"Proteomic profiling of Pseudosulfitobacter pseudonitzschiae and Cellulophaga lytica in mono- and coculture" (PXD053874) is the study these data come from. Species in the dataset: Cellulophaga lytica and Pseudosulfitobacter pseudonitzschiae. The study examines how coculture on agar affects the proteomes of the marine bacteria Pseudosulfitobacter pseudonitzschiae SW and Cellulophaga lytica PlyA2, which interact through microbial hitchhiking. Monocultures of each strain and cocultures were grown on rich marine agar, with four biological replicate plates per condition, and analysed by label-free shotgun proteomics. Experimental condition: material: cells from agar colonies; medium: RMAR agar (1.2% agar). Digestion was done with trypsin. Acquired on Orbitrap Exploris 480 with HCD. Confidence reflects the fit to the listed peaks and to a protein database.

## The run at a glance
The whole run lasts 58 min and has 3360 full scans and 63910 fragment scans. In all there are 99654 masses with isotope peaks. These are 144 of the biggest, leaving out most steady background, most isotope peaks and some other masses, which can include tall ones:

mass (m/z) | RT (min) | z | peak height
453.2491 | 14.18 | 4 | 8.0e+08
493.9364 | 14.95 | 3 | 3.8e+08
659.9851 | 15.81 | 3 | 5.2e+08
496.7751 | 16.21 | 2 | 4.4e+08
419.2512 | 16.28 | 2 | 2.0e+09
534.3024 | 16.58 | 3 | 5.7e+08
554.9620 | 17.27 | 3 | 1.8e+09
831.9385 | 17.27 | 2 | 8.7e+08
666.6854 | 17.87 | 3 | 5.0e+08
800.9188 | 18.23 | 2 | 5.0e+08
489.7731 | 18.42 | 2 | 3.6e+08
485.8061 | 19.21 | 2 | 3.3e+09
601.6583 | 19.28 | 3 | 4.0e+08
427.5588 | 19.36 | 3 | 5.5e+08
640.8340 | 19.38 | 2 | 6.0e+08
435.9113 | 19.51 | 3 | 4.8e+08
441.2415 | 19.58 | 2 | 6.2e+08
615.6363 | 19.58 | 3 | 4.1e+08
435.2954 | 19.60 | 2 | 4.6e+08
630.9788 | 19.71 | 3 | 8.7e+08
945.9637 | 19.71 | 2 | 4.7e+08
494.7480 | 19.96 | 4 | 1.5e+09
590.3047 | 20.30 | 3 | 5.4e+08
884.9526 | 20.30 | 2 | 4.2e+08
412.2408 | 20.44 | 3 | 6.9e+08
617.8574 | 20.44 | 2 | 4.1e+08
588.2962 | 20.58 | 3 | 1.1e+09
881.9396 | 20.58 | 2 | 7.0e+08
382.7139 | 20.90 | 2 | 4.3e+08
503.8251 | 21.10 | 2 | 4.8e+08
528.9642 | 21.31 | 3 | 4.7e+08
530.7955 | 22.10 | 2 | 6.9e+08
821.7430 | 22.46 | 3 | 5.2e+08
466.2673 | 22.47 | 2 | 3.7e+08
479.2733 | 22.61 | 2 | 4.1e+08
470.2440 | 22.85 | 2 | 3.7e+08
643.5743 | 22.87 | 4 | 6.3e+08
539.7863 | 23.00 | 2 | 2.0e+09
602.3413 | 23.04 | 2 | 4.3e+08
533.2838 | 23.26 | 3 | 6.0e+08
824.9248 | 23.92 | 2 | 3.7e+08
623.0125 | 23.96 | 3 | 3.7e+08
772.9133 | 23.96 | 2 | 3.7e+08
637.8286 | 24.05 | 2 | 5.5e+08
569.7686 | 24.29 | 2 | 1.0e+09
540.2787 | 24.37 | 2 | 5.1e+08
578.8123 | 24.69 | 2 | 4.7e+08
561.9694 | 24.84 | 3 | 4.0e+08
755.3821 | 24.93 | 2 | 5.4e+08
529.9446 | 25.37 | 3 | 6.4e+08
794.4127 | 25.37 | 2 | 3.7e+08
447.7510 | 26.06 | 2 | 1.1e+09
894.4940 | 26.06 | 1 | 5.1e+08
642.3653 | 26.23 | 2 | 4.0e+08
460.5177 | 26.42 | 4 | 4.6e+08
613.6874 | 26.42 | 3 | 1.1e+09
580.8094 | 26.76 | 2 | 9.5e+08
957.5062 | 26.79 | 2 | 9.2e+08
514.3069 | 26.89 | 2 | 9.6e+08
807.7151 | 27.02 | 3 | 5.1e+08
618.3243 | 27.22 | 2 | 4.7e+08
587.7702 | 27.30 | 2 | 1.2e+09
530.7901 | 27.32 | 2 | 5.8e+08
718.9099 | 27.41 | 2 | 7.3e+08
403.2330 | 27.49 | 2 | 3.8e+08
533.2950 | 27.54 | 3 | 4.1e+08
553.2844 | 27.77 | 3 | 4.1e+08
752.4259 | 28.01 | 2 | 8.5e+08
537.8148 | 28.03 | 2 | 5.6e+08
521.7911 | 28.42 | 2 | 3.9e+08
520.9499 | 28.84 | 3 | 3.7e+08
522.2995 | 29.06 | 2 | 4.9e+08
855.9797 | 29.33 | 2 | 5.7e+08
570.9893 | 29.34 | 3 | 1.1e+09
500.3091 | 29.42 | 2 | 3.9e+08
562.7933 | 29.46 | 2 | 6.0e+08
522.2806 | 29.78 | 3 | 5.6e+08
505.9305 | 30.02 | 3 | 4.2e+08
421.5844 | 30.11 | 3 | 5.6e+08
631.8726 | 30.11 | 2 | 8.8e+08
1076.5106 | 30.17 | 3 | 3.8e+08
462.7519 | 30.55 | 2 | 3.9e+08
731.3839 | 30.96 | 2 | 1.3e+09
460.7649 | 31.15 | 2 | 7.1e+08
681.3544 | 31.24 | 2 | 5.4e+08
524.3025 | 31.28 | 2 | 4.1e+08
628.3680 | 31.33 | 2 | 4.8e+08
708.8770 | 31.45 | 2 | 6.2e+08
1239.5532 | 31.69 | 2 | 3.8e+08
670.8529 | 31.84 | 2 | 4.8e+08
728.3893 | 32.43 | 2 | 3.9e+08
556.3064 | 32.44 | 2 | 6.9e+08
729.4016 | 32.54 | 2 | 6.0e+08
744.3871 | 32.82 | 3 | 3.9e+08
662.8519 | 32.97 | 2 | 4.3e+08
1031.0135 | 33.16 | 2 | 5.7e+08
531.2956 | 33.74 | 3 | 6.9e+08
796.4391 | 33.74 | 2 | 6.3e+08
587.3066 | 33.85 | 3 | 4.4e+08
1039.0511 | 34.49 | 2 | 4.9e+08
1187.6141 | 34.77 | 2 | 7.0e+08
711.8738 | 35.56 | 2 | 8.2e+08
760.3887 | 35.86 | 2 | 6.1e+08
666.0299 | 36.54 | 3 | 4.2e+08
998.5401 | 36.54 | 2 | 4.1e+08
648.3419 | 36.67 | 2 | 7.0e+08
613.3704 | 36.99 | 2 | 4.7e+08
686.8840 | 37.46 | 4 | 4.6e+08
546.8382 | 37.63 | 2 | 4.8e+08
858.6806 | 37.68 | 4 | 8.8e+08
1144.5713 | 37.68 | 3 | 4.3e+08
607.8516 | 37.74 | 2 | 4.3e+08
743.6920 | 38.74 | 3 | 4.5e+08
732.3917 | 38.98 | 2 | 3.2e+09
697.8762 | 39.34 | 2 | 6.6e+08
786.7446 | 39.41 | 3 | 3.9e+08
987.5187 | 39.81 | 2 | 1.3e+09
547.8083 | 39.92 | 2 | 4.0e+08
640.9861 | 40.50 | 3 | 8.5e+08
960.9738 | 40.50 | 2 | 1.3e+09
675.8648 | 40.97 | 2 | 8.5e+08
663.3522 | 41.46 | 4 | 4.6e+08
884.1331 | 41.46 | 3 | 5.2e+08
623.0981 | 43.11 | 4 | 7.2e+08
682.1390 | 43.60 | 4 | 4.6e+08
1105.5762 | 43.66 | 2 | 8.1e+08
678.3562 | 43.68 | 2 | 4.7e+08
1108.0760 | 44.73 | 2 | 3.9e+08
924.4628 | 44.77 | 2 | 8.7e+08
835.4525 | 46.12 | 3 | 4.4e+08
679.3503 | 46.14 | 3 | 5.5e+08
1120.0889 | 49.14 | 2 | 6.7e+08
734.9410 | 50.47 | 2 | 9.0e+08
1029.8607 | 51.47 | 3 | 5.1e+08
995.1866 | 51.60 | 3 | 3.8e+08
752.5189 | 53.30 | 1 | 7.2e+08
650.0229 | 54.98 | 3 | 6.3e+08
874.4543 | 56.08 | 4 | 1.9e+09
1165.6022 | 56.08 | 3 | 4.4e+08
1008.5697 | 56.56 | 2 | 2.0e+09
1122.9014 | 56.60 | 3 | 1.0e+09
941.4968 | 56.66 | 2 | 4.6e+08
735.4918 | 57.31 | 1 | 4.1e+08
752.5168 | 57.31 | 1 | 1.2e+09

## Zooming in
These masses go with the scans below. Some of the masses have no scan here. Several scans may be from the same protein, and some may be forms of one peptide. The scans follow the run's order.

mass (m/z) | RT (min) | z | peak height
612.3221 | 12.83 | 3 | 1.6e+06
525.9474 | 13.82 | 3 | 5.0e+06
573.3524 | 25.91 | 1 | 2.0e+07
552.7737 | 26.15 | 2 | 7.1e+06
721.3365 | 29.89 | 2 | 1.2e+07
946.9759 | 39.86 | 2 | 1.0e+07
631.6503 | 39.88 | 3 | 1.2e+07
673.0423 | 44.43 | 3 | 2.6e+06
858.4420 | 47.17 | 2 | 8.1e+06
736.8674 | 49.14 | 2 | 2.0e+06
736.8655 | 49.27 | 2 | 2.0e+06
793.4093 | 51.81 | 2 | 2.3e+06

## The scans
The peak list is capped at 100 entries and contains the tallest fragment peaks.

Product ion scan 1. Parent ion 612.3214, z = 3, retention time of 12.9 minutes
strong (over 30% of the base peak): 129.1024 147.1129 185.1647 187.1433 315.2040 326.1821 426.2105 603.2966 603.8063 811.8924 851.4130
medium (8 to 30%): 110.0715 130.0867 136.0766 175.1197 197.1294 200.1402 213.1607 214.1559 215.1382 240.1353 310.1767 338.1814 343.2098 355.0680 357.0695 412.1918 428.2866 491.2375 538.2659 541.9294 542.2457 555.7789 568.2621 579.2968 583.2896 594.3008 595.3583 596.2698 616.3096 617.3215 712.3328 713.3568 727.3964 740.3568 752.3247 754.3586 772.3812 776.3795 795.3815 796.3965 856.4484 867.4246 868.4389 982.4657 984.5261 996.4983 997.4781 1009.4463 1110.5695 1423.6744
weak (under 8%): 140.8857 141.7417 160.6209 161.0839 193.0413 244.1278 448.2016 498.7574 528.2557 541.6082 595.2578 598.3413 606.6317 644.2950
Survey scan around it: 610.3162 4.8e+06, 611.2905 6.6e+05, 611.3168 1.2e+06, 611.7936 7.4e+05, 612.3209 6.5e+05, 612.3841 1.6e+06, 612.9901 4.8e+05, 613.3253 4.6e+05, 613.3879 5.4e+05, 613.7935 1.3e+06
Suggested sequence: VLAKGEEEKPSVEEYK
Reliability: firm, 99%
Protein: Porin (Celly_0661, F0RB94)
Ions assigned: 147.11 (y1), 310.18 (y2), 568.26 (y4), 754.36 (y6), 851.41 (y7), 426.21 (y7++), 1423.67 (y12), 712.33 (y12++), 776.38 (y13++), 811.89 (y14++), 868.44 (y15++), 579.30 (y15+++), 213.16 (b2), 727.40 (b7), 856.45 (b8), 984.53 (b9), 129.10 (y1-H2O), 130.09 (y1-NH3), 185.16 (a2), 542.25 (int. PSVEE), 136.08 (imm. Y)

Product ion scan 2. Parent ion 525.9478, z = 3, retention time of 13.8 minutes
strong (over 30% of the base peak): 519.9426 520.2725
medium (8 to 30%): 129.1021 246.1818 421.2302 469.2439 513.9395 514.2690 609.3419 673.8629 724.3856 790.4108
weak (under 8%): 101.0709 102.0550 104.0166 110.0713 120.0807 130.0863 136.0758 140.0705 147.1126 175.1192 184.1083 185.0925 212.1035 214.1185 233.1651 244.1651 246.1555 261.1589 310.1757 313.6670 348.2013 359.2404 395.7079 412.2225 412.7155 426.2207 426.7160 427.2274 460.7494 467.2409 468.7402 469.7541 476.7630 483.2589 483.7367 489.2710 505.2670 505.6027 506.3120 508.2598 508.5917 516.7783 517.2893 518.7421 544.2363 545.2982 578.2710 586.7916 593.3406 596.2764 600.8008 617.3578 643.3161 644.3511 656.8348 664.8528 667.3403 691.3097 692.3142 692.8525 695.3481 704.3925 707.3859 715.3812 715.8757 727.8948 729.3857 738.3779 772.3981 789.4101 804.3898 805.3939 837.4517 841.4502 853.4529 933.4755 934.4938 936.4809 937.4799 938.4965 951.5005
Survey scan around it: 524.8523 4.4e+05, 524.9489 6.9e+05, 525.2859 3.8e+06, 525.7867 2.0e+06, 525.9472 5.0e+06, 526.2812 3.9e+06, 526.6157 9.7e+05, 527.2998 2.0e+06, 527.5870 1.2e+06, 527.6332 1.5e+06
Suggested sequence: QTEKRPENSFLAR
Reliability: firm, 99%
Protein: Transcriptional regulator, AraC family (Celly_1810, F0RBZ9)
Ions assigned: 175.12 (y1), 246.16 (y2), 359.24 (y3), 506.31 (y4), 593.34 (y5), 707.39 (y6), 933.48 (y8), 467.24 (y8++), 545.30 (y9++), 609.34 (y10++), 673.86 (y11++), 724.39 (y12++), 483.26 (y12+++), 664.85 (y11-H2O++), 715.38 (y12-H2O++), 715.88 (y12-NH3++), 212.10 (b2-H2O), 469.24 (b4-H2O), 313.67 (b5-NH3++), 426.22 (b7-H2O++), 426.72 (b7-NH3++), 483.74 (b8-NH3++), 656.83 (b11-H2O++), 692.85 (b12-NH3++), 101.07 (a1), 519.94 (precursor-H2O+++), 520.27 (precursor-NH3+++), 233.17 (int. FL-CO), 261.16 (int. FL), 102.06 (imm. E), 120.08 (imm. F)

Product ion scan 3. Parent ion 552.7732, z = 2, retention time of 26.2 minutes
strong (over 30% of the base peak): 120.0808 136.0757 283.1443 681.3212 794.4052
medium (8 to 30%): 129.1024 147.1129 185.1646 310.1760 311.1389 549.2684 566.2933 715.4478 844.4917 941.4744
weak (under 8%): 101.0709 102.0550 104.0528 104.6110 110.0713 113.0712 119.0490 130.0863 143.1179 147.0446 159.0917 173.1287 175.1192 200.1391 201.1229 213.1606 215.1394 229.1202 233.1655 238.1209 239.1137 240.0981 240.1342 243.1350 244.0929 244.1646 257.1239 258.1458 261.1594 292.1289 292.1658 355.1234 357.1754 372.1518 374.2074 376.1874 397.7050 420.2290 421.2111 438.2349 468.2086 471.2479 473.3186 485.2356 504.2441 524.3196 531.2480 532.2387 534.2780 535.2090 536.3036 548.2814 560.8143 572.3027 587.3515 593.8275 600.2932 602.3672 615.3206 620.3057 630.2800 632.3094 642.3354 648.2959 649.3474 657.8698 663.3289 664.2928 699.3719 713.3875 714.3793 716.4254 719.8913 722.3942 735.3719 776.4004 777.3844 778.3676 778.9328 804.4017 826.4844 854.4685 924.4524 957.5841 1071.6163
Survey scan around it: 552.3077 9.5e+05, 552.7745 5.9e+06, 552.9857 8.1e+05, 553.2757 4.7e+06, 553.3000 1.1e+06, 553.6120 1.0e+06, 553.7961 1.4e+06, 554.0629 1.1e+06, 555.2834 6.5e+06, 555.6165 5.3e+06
Suggested sequence: YFLDQQYK
Reliability: firm, 99%
Protein: Porin (Celly_0661, F0RB94)
Ions assigned: 147.11 (y1), 310.18 (y2), 438.23 (y3), 566.29 (y4), 681.32 (y5), 794.41 (y6), 397.71 (y6++), 941.47 (y7), 311.14 (b2), 129.10 (y1-H2O), 130.09 (y1-NH3), 292.17 (y2-H2O), 421.21 (y3-NH3), 548.28 (y4-H2O), 549.27 (y4-NH3), 664.29 (y5-NH3), 776.40 (y6-H2O), 777.38 (y6-NH3), 924.45 (y7-NH3), 283.14 (a2), 201.12 (int. LD-CO), 229.12 (int. LD), 233.17 (int. FL-CO), 244.09 (int. DQ), 257.12 (int. QQ), 261.16 (int. FL), 292.13 (int. QY), 357.18 (int. LDQ), 372.15 (int. DQQ), 376.19 (int. FLD), 485.24 (int. LDQQ), 504.24 (int. FLDQ), 101.07 (imm. Q), 120.08 (imm. F), 136.08 (imm. Y)

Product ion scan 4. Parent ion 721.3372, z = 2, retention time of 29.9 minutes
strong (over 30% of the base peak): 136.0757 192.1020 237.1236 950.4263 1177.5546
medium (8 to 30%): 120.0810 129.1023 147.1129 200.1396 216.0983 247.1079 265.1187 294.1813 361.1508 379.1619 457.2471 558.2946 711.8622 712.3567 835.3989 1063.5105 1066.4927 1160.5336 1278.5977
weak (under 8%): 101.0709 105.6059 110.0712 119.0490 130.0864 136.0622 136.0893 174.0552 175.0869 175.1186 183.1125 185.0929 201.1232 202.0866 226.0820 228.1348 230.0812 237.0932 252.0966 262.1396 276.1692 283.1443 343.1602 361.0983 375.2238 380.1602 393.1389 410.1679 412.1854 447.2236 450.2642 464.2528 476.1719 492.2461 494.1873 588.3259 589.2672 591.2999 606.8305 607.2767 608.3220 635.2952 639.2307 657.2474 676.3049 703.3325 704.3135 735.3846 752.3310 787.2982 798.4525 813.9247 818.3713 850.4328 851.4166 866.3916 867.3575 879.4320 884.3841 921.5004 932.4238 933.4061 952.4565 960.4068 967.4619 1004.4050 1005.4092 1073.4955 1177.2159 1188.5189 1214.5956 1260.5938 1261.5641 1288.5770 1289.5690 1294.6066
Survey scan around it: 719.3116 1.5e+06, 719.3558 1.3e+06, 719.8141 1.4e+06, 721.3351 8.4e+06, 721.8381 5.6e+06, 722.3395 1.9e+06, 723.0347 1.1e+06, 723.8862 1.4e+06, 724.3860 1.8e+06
Suggested sequence: YTNIDNYTYFK
Reliability: firm, 99%
Protein: Porin (Celly_0661, F0RB94)
Ions assigned: 147.11 (y1), 294.18 (y2), 457.25 (y3), 558.29 (y4), 835.40 (y6), 950.43 (y7), 1063.51 (y8), 1177.55 (y9), 1278.60 (y10), 265.12 (b2), 379.16 (b3), 492.25 (b4), 607.28 (b5), 884.38 (b7), 129.10 (y1-H2O), 130.09 (y1-NH3), 276.17 (y2-H2O), 818.37 (y6-NH3), 932.42 (y7-H2O), 933.41 (y7-NH3), 1160.53 (y9-NH3), 1260.59 (y10-H2O), 247.11 (b2-H2O), 361.15 (b3-H2O), 589.27 (b5-H2O), 867.36 (b7-NH3), 237.12 (a2), 464.25 (a4), 200.14 (int. NI-CO), 216.10 (int. TN), 228.13 (int. NI), 343.16 (int. NID), 393.14 (int. DNY), 412.19 (int. TYF), 494.19 (int. DNYT), 120.08 (imm. F), 136.08 (imm. Y)

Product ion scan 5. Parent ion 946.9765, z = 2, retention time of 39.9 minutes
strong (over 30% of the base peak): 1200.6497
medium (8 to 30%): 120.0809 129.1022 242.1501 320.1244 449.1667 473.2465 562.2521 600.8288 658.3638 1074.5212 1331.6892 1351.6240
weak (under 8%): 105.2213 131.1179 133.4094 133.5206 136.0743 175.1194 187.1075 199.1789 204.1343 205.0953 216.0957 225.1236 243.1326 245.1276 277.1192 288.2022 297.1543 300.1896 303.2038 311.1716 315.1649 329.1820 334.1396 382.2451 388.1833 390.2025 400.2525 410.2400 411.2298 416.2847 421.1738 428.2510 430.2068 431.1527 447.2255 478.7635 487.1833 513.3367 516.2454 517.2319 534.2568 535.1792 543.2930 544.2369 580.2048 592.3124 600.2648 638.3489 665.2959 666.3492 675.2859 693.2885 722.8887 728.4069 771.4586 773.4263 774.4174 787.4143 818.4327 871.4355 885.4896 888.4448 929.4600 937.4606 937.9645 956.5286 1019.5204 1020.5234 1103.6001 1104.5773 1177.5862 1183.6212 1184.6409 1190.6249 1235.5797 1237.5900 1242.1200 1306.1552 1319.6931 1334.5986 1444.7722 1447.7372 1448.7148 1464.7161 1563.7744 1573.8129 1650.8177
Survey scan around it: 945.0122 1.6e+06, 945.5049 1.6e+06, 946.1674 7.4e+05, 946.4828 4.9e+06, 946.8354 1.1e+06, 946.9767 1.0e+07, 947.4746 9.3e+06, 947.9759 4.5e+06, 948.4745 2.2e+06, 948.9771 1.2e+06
Suggested sequence: DGFELMPFANIGKPSNR
Reliability: firm, 99%
Protein: Porin (Celly_0661, F0RB94)
Ions assigned: 175.12 (y1), 473.25 (y4), 658.36 (y6), 885.49 (y8), 956.53 (y9), 478.76 (y9++), 1103.60 (y10), 1200.65 (y11), 600.83 (y11++), 1331.69 (y12), 666.35 (y12++), 1444.77 (y13), 722.89 (y13++), 1573.81 (y14), 787.41 (y14++), 320.12 (b3), 449.17 (b4), 562.25 (b5), 693.29 (b6), 1235.58 (b11), 543.29 (y10-H2O++), 1183.62 (y11-NH3), 592.31 (y11-NH3++), 431.15 (b4-H2O), 544.24 (b5-H2O), 675.29 (b6-H2O), 421.17 (a4), 534.26 (a5), 665.30 (a6), 937.96 (precursor-H2O++), 205.10 (int. GF), 225.12 (int. EL-H2O), 243.13 (int. EL), 245.13 (int. PF), 277.12 (int. FE), 334.14 (int. GFE), 390.20 (int. FEL), 430.21 (int. PFAN), 447.23 (int. GFEL), 120.08 (imm. F)

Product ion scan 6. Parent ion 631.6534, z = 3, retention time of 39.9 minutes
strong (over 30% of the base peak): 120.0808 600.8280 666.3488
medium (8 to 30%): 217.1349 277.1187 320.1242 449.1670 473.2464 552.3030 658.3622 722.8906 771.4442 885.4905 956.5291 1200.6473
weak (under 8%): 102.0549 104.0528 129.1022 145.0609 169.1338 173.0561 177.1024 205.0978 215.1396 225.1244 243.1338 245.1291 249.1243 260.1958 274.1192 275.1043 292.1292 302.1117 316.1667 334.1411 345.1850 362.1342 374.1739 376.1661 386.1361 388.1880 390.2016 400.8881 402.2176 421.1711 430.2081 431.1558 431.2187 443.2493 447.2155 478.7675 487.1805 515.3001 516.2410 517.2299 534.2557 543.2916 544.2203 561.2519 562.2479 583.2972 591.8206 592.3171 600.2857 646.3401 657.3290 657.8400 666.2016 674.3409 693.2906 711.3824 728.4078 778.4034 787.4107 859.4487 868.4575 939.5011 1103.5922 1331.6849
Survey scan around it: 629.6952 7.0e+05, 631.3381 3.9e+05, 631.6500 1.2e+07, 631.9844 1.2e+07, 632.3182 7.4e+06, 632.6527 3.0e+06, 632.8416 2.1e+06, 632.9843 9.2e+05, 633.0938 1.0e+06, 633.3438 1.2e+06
The same neutral mass as scan 5, at another charge and at about the same time. Recurring here: scan 5's y9++, y10, y11, y11++, y12, y12++, y13++ and y14++.
Suggested sequence: DGFELMPFANIGKPSNR
Reliability: firm, 99%
Protein: Porin (Celly_0661, F0RB94)
Ions assigned: 473.25 (y4), 658.36 (y6), 771.44 (y7), 885.49 (y8), 443.25 (y8++), 956.53 (y9), 478.77 (y9++), 1103.59 (y10), 552.30 (y10++), 1200.65 (y11), 600.83 (y11++), 1331.68 (y12), 666.35 (y12++), 722.89 (y13++), 787.41 (y14++), 173.06 (b2), 320.12 (b3), 449.17 (b4), 562.25 (b5), 693.29 (b6), 868.46 (y8-NH3), 939.50 (y9-NH3), 543.29 (y10-H2O++), 591.82 (y11-H2O++), 592.32 (y11-NH3++), 657.84 (y12-NH3++), 778.40 (y14-H2O++), 302.11 (b3-H2O), 431.16 (b4-H2O), 145.06 (a2), 292.13 (a3), 421.17 (a4), 534.26 (a5), 177.10 (int. GF-CO), 205.10 (int. GF), 215.14 (int. EL-CO), 217.13 (int. PF-CO), 225.12 (int. EL-H2O), 243.13 (int. EL), 245.13 (int. PF), 249.12 (int. FE-CO), 277.12 (int. FE), 316.17 (int. PFA), 334.14 (int. GFE), 374.17 (int. ELM), 376.17 (int. MPF), 390.20 (int. FEL), 430.21 (int. PFAN), 102.05 (imm. E), 104.05 (imm. M), 120.08 (imm. F)

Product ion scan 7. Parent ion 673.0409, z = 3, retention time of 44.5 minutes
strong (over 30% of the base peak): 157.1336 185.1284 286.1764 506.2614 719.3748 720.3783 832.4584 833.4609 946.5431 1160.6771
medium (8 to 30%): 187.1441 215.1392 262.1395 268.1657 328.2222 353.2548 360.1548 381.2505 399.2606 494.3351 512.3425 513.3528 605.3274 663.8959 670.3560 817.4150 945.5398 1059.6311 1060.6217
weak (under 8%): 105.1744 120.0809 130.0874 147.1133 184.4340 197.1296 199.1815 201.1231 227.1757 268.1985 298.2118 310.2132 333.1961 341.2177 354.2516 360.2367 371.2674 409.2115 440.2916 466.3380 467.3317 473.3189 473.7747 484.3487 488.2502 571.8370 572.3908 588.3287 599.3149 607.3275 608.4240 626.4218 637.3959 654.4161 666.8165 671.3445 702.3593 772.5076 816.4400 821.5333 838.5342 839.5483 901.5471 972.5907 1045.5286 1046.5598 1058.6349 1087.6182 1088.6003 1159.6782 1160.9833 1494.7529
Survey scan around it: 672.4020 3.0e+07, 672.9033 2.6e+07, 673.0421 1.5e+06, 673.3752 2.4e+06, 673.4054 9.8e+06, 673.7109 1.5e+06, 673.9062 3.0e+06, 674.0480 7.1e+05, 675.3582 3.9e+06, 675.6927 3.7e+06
Suggested sequence: DRLDVAFIDAESIVLGKR
Reliability: good, 90%
Protein: Porin (Celly_0661, F0RB94)
Ions assigned: 360.24 (y3), 473.32 (y4), 572.39 (y5), 772.51 (y7), 901.55 (y8), 972.59 (y9), 1087.62 (y10), 599.31 (b5), 670.36 (b6), 817.42 (b7), 409.21 (b7++), 1045.53 (b9), 666.82 (b12++), 120.08 (imm. F)
Probably co-isolated: ALTLLLNVPFDK, charge 2, m/z 672.40; its peaks: 147.11 (y1), 185.13 (b2), 262.14 (y2), 286.18 (b3), 399.26 (b4), 506.26 (y4), 512.34 (b5), 605.33 (y5), 719.37 (y6), 832.46 (y7), 838.53 (b8), 945.54 (y8), 1159.68 (y10)

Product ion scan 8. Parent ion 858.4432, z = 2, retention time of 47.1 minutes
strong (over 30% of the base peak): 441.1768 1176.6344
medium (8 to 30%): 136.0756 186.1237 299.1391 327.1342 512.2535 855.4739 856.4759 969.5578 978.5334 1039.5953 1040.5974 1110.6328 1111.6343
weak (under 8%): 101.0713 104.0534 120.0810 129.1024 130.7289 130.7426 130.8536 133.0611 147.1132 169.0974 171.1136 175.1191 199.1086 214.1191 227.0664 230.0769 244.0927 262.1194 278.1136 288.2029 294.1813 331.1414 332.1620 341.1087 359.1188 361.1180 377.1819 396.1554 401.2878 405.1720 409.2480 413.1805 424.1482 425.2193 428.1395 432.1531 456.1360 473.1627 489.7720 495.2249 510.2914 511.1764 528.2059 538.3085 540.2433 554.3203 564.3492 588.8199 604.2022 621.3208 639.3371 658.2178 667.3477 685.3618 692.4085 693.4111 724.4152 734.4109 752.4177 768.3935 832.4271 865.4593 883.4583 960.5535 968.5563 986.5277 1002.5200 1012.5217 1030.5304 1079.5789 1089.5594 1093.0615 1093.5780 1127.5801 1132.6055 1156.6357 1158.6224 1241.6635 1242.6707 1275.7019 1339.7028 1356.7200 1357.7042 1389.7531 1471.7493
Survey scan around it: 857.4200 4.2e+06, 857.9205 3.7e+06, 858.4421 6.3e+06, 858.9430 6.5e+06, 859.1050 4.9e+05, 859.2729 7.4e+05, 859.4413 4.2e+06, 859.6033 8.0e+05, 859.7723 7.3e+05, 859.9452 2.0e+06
Suggested sequence: YYNVPTPLTELMFK
Reliability: firm, 99%
Protein: Porin (Celly_0661, F0RB94)
Ions assigned: 147.11 (y1), 294.18 (y2), 425.22 (y3), 538.31 (y4), 667.35 (y5), 768.39 (y6), 978.53 (y8), 489.77 (y8++), 1079.58 (y9), 1176.63 (y10), 588.82 (y10++), 1275.70 (y11), 1389.75 (y12), 327.13 (b2), 441.18 (b3), 540.24 (b4), 129.10 (y1-H2O), 1158.62 (y10-H2O), 424.15 (b3-NH3), 299.14 (a2), 413.18 (a3), 512.25 (a4), 171.11 (int. PT-CO), 186.12 (int. NV-CO), 199.11 (int. PT), 214.12 (int. NV), 278.11 (int. YN), 377.18 (int. YNV), 409.25 (int. PTPL), 510.29 (int. PTPLT), 554.32 (int. PLTEL), 639.34 (int. PTPLTE), 685.36 (int. PLTELM), 104.05 (imm. M), 120.08 (imm. F), 136.08 (imm. Y)
Probably co-isolated: DQDNMAALYQYLIR, charge 2, m/z 857.42; its peaks: 175.12 (y1), 244.09 (b2), 288.20 (y2), 359.12 (b3), 401.29 (y3), 473.16 (b4), 564.35 (y4), 604.20 (b5), 692.41 (y5), 855.47 (y6), 968.56 (y7), 1039.60 (y8), 1110.63 (y9), 1241.66 (y10)

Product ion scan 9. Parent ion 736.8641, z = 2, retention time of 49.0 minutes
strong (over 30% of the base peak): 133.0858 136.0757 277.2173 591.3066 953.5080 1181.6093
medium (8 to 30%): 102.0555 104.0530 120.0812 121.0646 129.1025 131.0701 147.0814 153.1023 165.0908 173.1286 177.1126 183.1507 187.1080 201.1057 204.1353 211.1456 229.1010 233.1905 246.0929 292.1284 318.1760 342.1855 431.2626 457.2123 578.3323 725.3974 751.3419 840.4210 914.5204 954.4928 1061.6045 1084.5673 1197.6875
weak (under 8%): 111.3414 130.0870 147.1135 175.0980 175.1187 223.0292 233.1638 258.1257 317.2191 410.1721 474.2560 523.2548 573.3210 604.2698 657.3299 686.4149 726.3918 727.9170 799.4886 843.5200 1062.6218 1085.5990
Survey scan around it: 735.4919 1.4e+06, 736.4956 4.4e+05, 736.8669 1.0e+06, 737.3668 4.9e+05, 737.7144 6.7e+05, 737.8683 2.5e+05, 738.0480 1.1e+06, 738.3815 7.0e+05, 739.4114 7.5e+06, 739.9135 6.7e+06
Suggested sequence: GAYPMLDFFINGK
Reliability: good, 90%
Protein: Porin (Celly_0661, F0RB94)
Ions assigned: 147.11 (y1), 204.14 (y2), 318.18 (y3), 431.26 (y4), 578.33 (y5), 725.40 (y6), 840.42 (y7), 953.51 (y8), 1084.57 (y9), 1181.61 (y10), 591.31 (y10++), 292.13 (b3), 129.10 (y1-H2O), 130.09 (y1-NH3), 187.11 (y2-NH3), 201.11 (int. PM-CO), 229.10 (int. PM), 342.19 (int. PML), 410.17 (int. DFF), 457.21 (int. PMLD), 523.25 (int. LDFF), 104.05 (imm. M), 120.08 (imm. F), 136.08 (imm. Y)

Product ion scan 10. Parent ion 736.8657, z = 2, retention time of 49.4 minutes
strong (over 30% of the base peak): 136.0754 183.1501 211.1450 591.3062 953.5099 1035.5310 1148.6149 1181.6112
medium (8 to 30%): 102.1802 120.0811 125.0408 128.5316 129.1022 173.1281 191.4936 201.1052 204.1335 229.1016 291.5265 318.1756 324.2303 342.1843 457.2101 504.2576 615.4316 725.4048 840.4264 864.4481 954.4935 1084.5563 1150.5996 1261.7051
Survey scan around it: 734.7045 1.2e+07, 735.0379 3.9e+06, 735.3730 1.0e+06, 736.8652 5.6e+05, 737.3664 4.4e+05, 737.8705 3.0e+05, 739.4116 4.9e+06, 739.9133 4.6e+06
The same precursor as scan 9 and at about the same time. The peaks in common include that scan's y2, y3, y6, y7, y8, y9, y10 and y10++.
Suggested sequence: GAYPMLDFFINGK
Reliability: firm, 99%
Protein: Porin (Celly_0661, F0RB94)
Ions assigned: 204.13 (y2), 318.18 (y3), 725.40 (y6), 840.43 (y7), 953.51 (y8), 1084.56 (y9), 1181.61 (y10), 591.31 (y10++), 129.10 (y1-H2O), 201.11 (int. PM-CO), 229.10 (int. PM), 342.18 (int. PML), 457.21 (int. PMLD), 120.08 (imm. F), 136.08 (imm. Y)

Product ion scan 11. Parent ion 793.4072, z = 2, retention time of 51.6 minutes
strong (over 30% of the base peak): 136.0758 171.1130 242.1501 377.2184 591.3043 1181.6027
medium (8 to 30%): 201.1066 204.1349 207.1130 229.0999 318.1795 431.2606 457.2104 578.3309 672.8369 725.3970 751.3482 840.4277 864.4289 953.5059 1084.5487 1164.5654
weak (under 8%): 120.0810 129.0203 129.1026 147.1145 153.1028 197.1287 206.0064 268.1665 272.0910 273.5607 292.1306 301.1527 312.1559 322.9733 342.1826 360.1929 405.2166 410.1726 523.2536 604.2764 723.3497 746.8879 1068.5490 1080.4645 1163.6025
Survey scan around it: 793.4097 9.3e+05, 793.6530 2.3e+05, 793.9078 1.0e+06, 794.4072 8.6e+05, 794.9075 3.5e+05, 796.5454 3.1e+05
Relative to scan 10, the neutral mass is about 113.08 Da heavier. Recurring here: that scan's y2, y3, y6, y7, y8, y9, y10 and y10++.
Suggested sequence: LGAYPMLDFFINGK
Reliability: firm, 99%
Protein: Porin (Celly_0661, F0RB94)
Ions assigned: 147.11 (y1), 204.13 (y2), 318.18 (y3), 431.26 (y4), 578.33 (y5), 725.40 (y6), 840.43 (y7), 953.51 (y8), 1084.55 (y9), 1181.60 (y10), 591.30 (y10++), 672.84 (y11++), 171.11 (b2), 242.15 (b3), 405.22 (b4), 129.10 (y1-H2O), 301.15 (y3-NH3), 1163.60 (y10-H2O), 1164.57 (y10-NH3), 153.10 (b2-H2O), 377.22 (a4), 201.11 (int. PM-CO), 229.10 (int. PM), 292.13 (int. GAY), 342.18 (int. PML), 410.17 (int. DFF), 457.21 (int. PMLD), 523.25 (int. LDFF), 604.28 (int. PMLDF), 751.35 (int. PMLDFF), 120.08 (imm. F), 136.08 (imm. Y)

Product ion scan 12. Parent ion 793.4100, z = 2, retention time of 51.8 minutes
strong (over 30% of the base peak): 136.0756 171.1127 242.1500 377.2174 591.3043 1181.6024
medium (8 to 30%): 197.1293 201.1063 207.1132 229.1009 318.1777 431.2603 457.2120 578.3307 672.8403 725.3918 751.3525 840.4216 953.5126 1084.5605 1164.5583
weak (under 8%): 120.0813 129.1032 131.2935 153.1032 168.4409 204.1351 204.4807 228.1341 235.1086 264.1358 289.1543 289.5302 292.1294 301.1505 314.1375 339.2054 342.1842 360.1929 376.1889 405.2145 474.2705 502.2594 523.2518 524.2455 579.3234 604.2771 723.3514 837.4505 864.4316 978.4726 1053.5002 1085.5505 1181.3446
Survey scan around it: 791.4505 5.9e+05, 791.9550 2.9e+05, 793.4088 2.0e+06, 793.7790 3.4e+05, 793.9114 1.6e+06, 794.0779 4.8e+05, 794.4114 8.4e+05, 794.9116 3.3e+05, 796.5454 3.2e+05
The same precursor as scan 11 and at about the same time. Shared peaks include that scan's y5, y6, y7, y8, y9, y10, y10++ and y11++.
Suggested sequence: LGAYPMLDFFINGK
Reliability: firm, 99%
Protein: Porin (Celly_0661, F0RB94)
Ions assigned: 204.14 (y2), 318.18 (y3), 431.26 (y4), 578.33 (y5), 725.39 (y6), 840.42 (y7), 953.51 (y8), 1084.56 (y9), 1181.60 (y10), 591.30 (y10++), 672.84 (y11++), 171.11 (b2), 242.15 (b3), 405.21 (b4), 502.26 (b5), 129.10 (y1-H2O), 301.15 (y3-NH3), 1164.56 (y10-NH3), 153.10 (b2-H2O), 377.22 (a4), 474.27 (a5), 201.11 (int. PM-CO), 207.11 (int. AY-CO), 228.13 (int. IN), 229.10 (int. PM), 235.11 (int. AY), 292.13 (int. GAY), 342.18 (int. PML), 376.19 (int. LDF), 457.21 (int. PMLD), 523.25 (int. LDFF), 604.28 (int. PMLDF), 751.35 (int. PMLDFF), 120.08 (imm. F), 136.08 (imm. Y)

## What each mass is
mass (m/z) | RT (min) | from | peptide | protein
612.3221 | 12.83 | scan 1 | VLAKGEEEKPSVEEYK | Porin (F0RB94)
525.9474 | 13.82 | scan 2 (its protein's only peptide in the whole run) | QTEKRPENSFLAR | Transcriptional regulator, AraC family (F0RBZ9) (rests on one peptide)
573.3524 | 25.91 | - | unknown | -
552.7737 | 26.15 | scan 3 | YFLDQQYK | Porin (F0RB94)
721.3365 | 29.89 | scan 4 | YTNIDNYTYFK | Porin (F0RB94)
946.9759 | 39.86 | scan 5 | DGFELMPFANIGKPSNR | Porin (F0RB94)
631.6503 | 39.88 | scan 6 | DGFELMPFANIGKPSNR | Porin (F0RB94)
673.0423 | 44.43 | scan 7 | DRLDVAFIDAESIVLGKR | Porin (F0RB94)
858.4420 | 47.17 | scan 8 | YYNVPTPLTELMFK | Porin (F0RB94)
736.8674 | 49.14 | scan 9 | GAYPMLDFFINGK | Porin (F0RB94)
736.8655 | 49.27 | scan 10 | GAYPMLDFFINGK | Porin (F0RB94)
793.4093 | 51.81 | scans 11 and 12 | LGAYPMLDFFINGK | Porin (F0RB94)

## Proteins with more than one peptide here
- Scans 1, 3, 4, 5, 6, 7, 8, 9, 10, 11 and 12: 8 peptides of Porin (Celly_0661, F0RB94). These scans cover residues 38-53, 82-98, 129-142, 238-263, 473-483 and 599-612 of its 657 residues.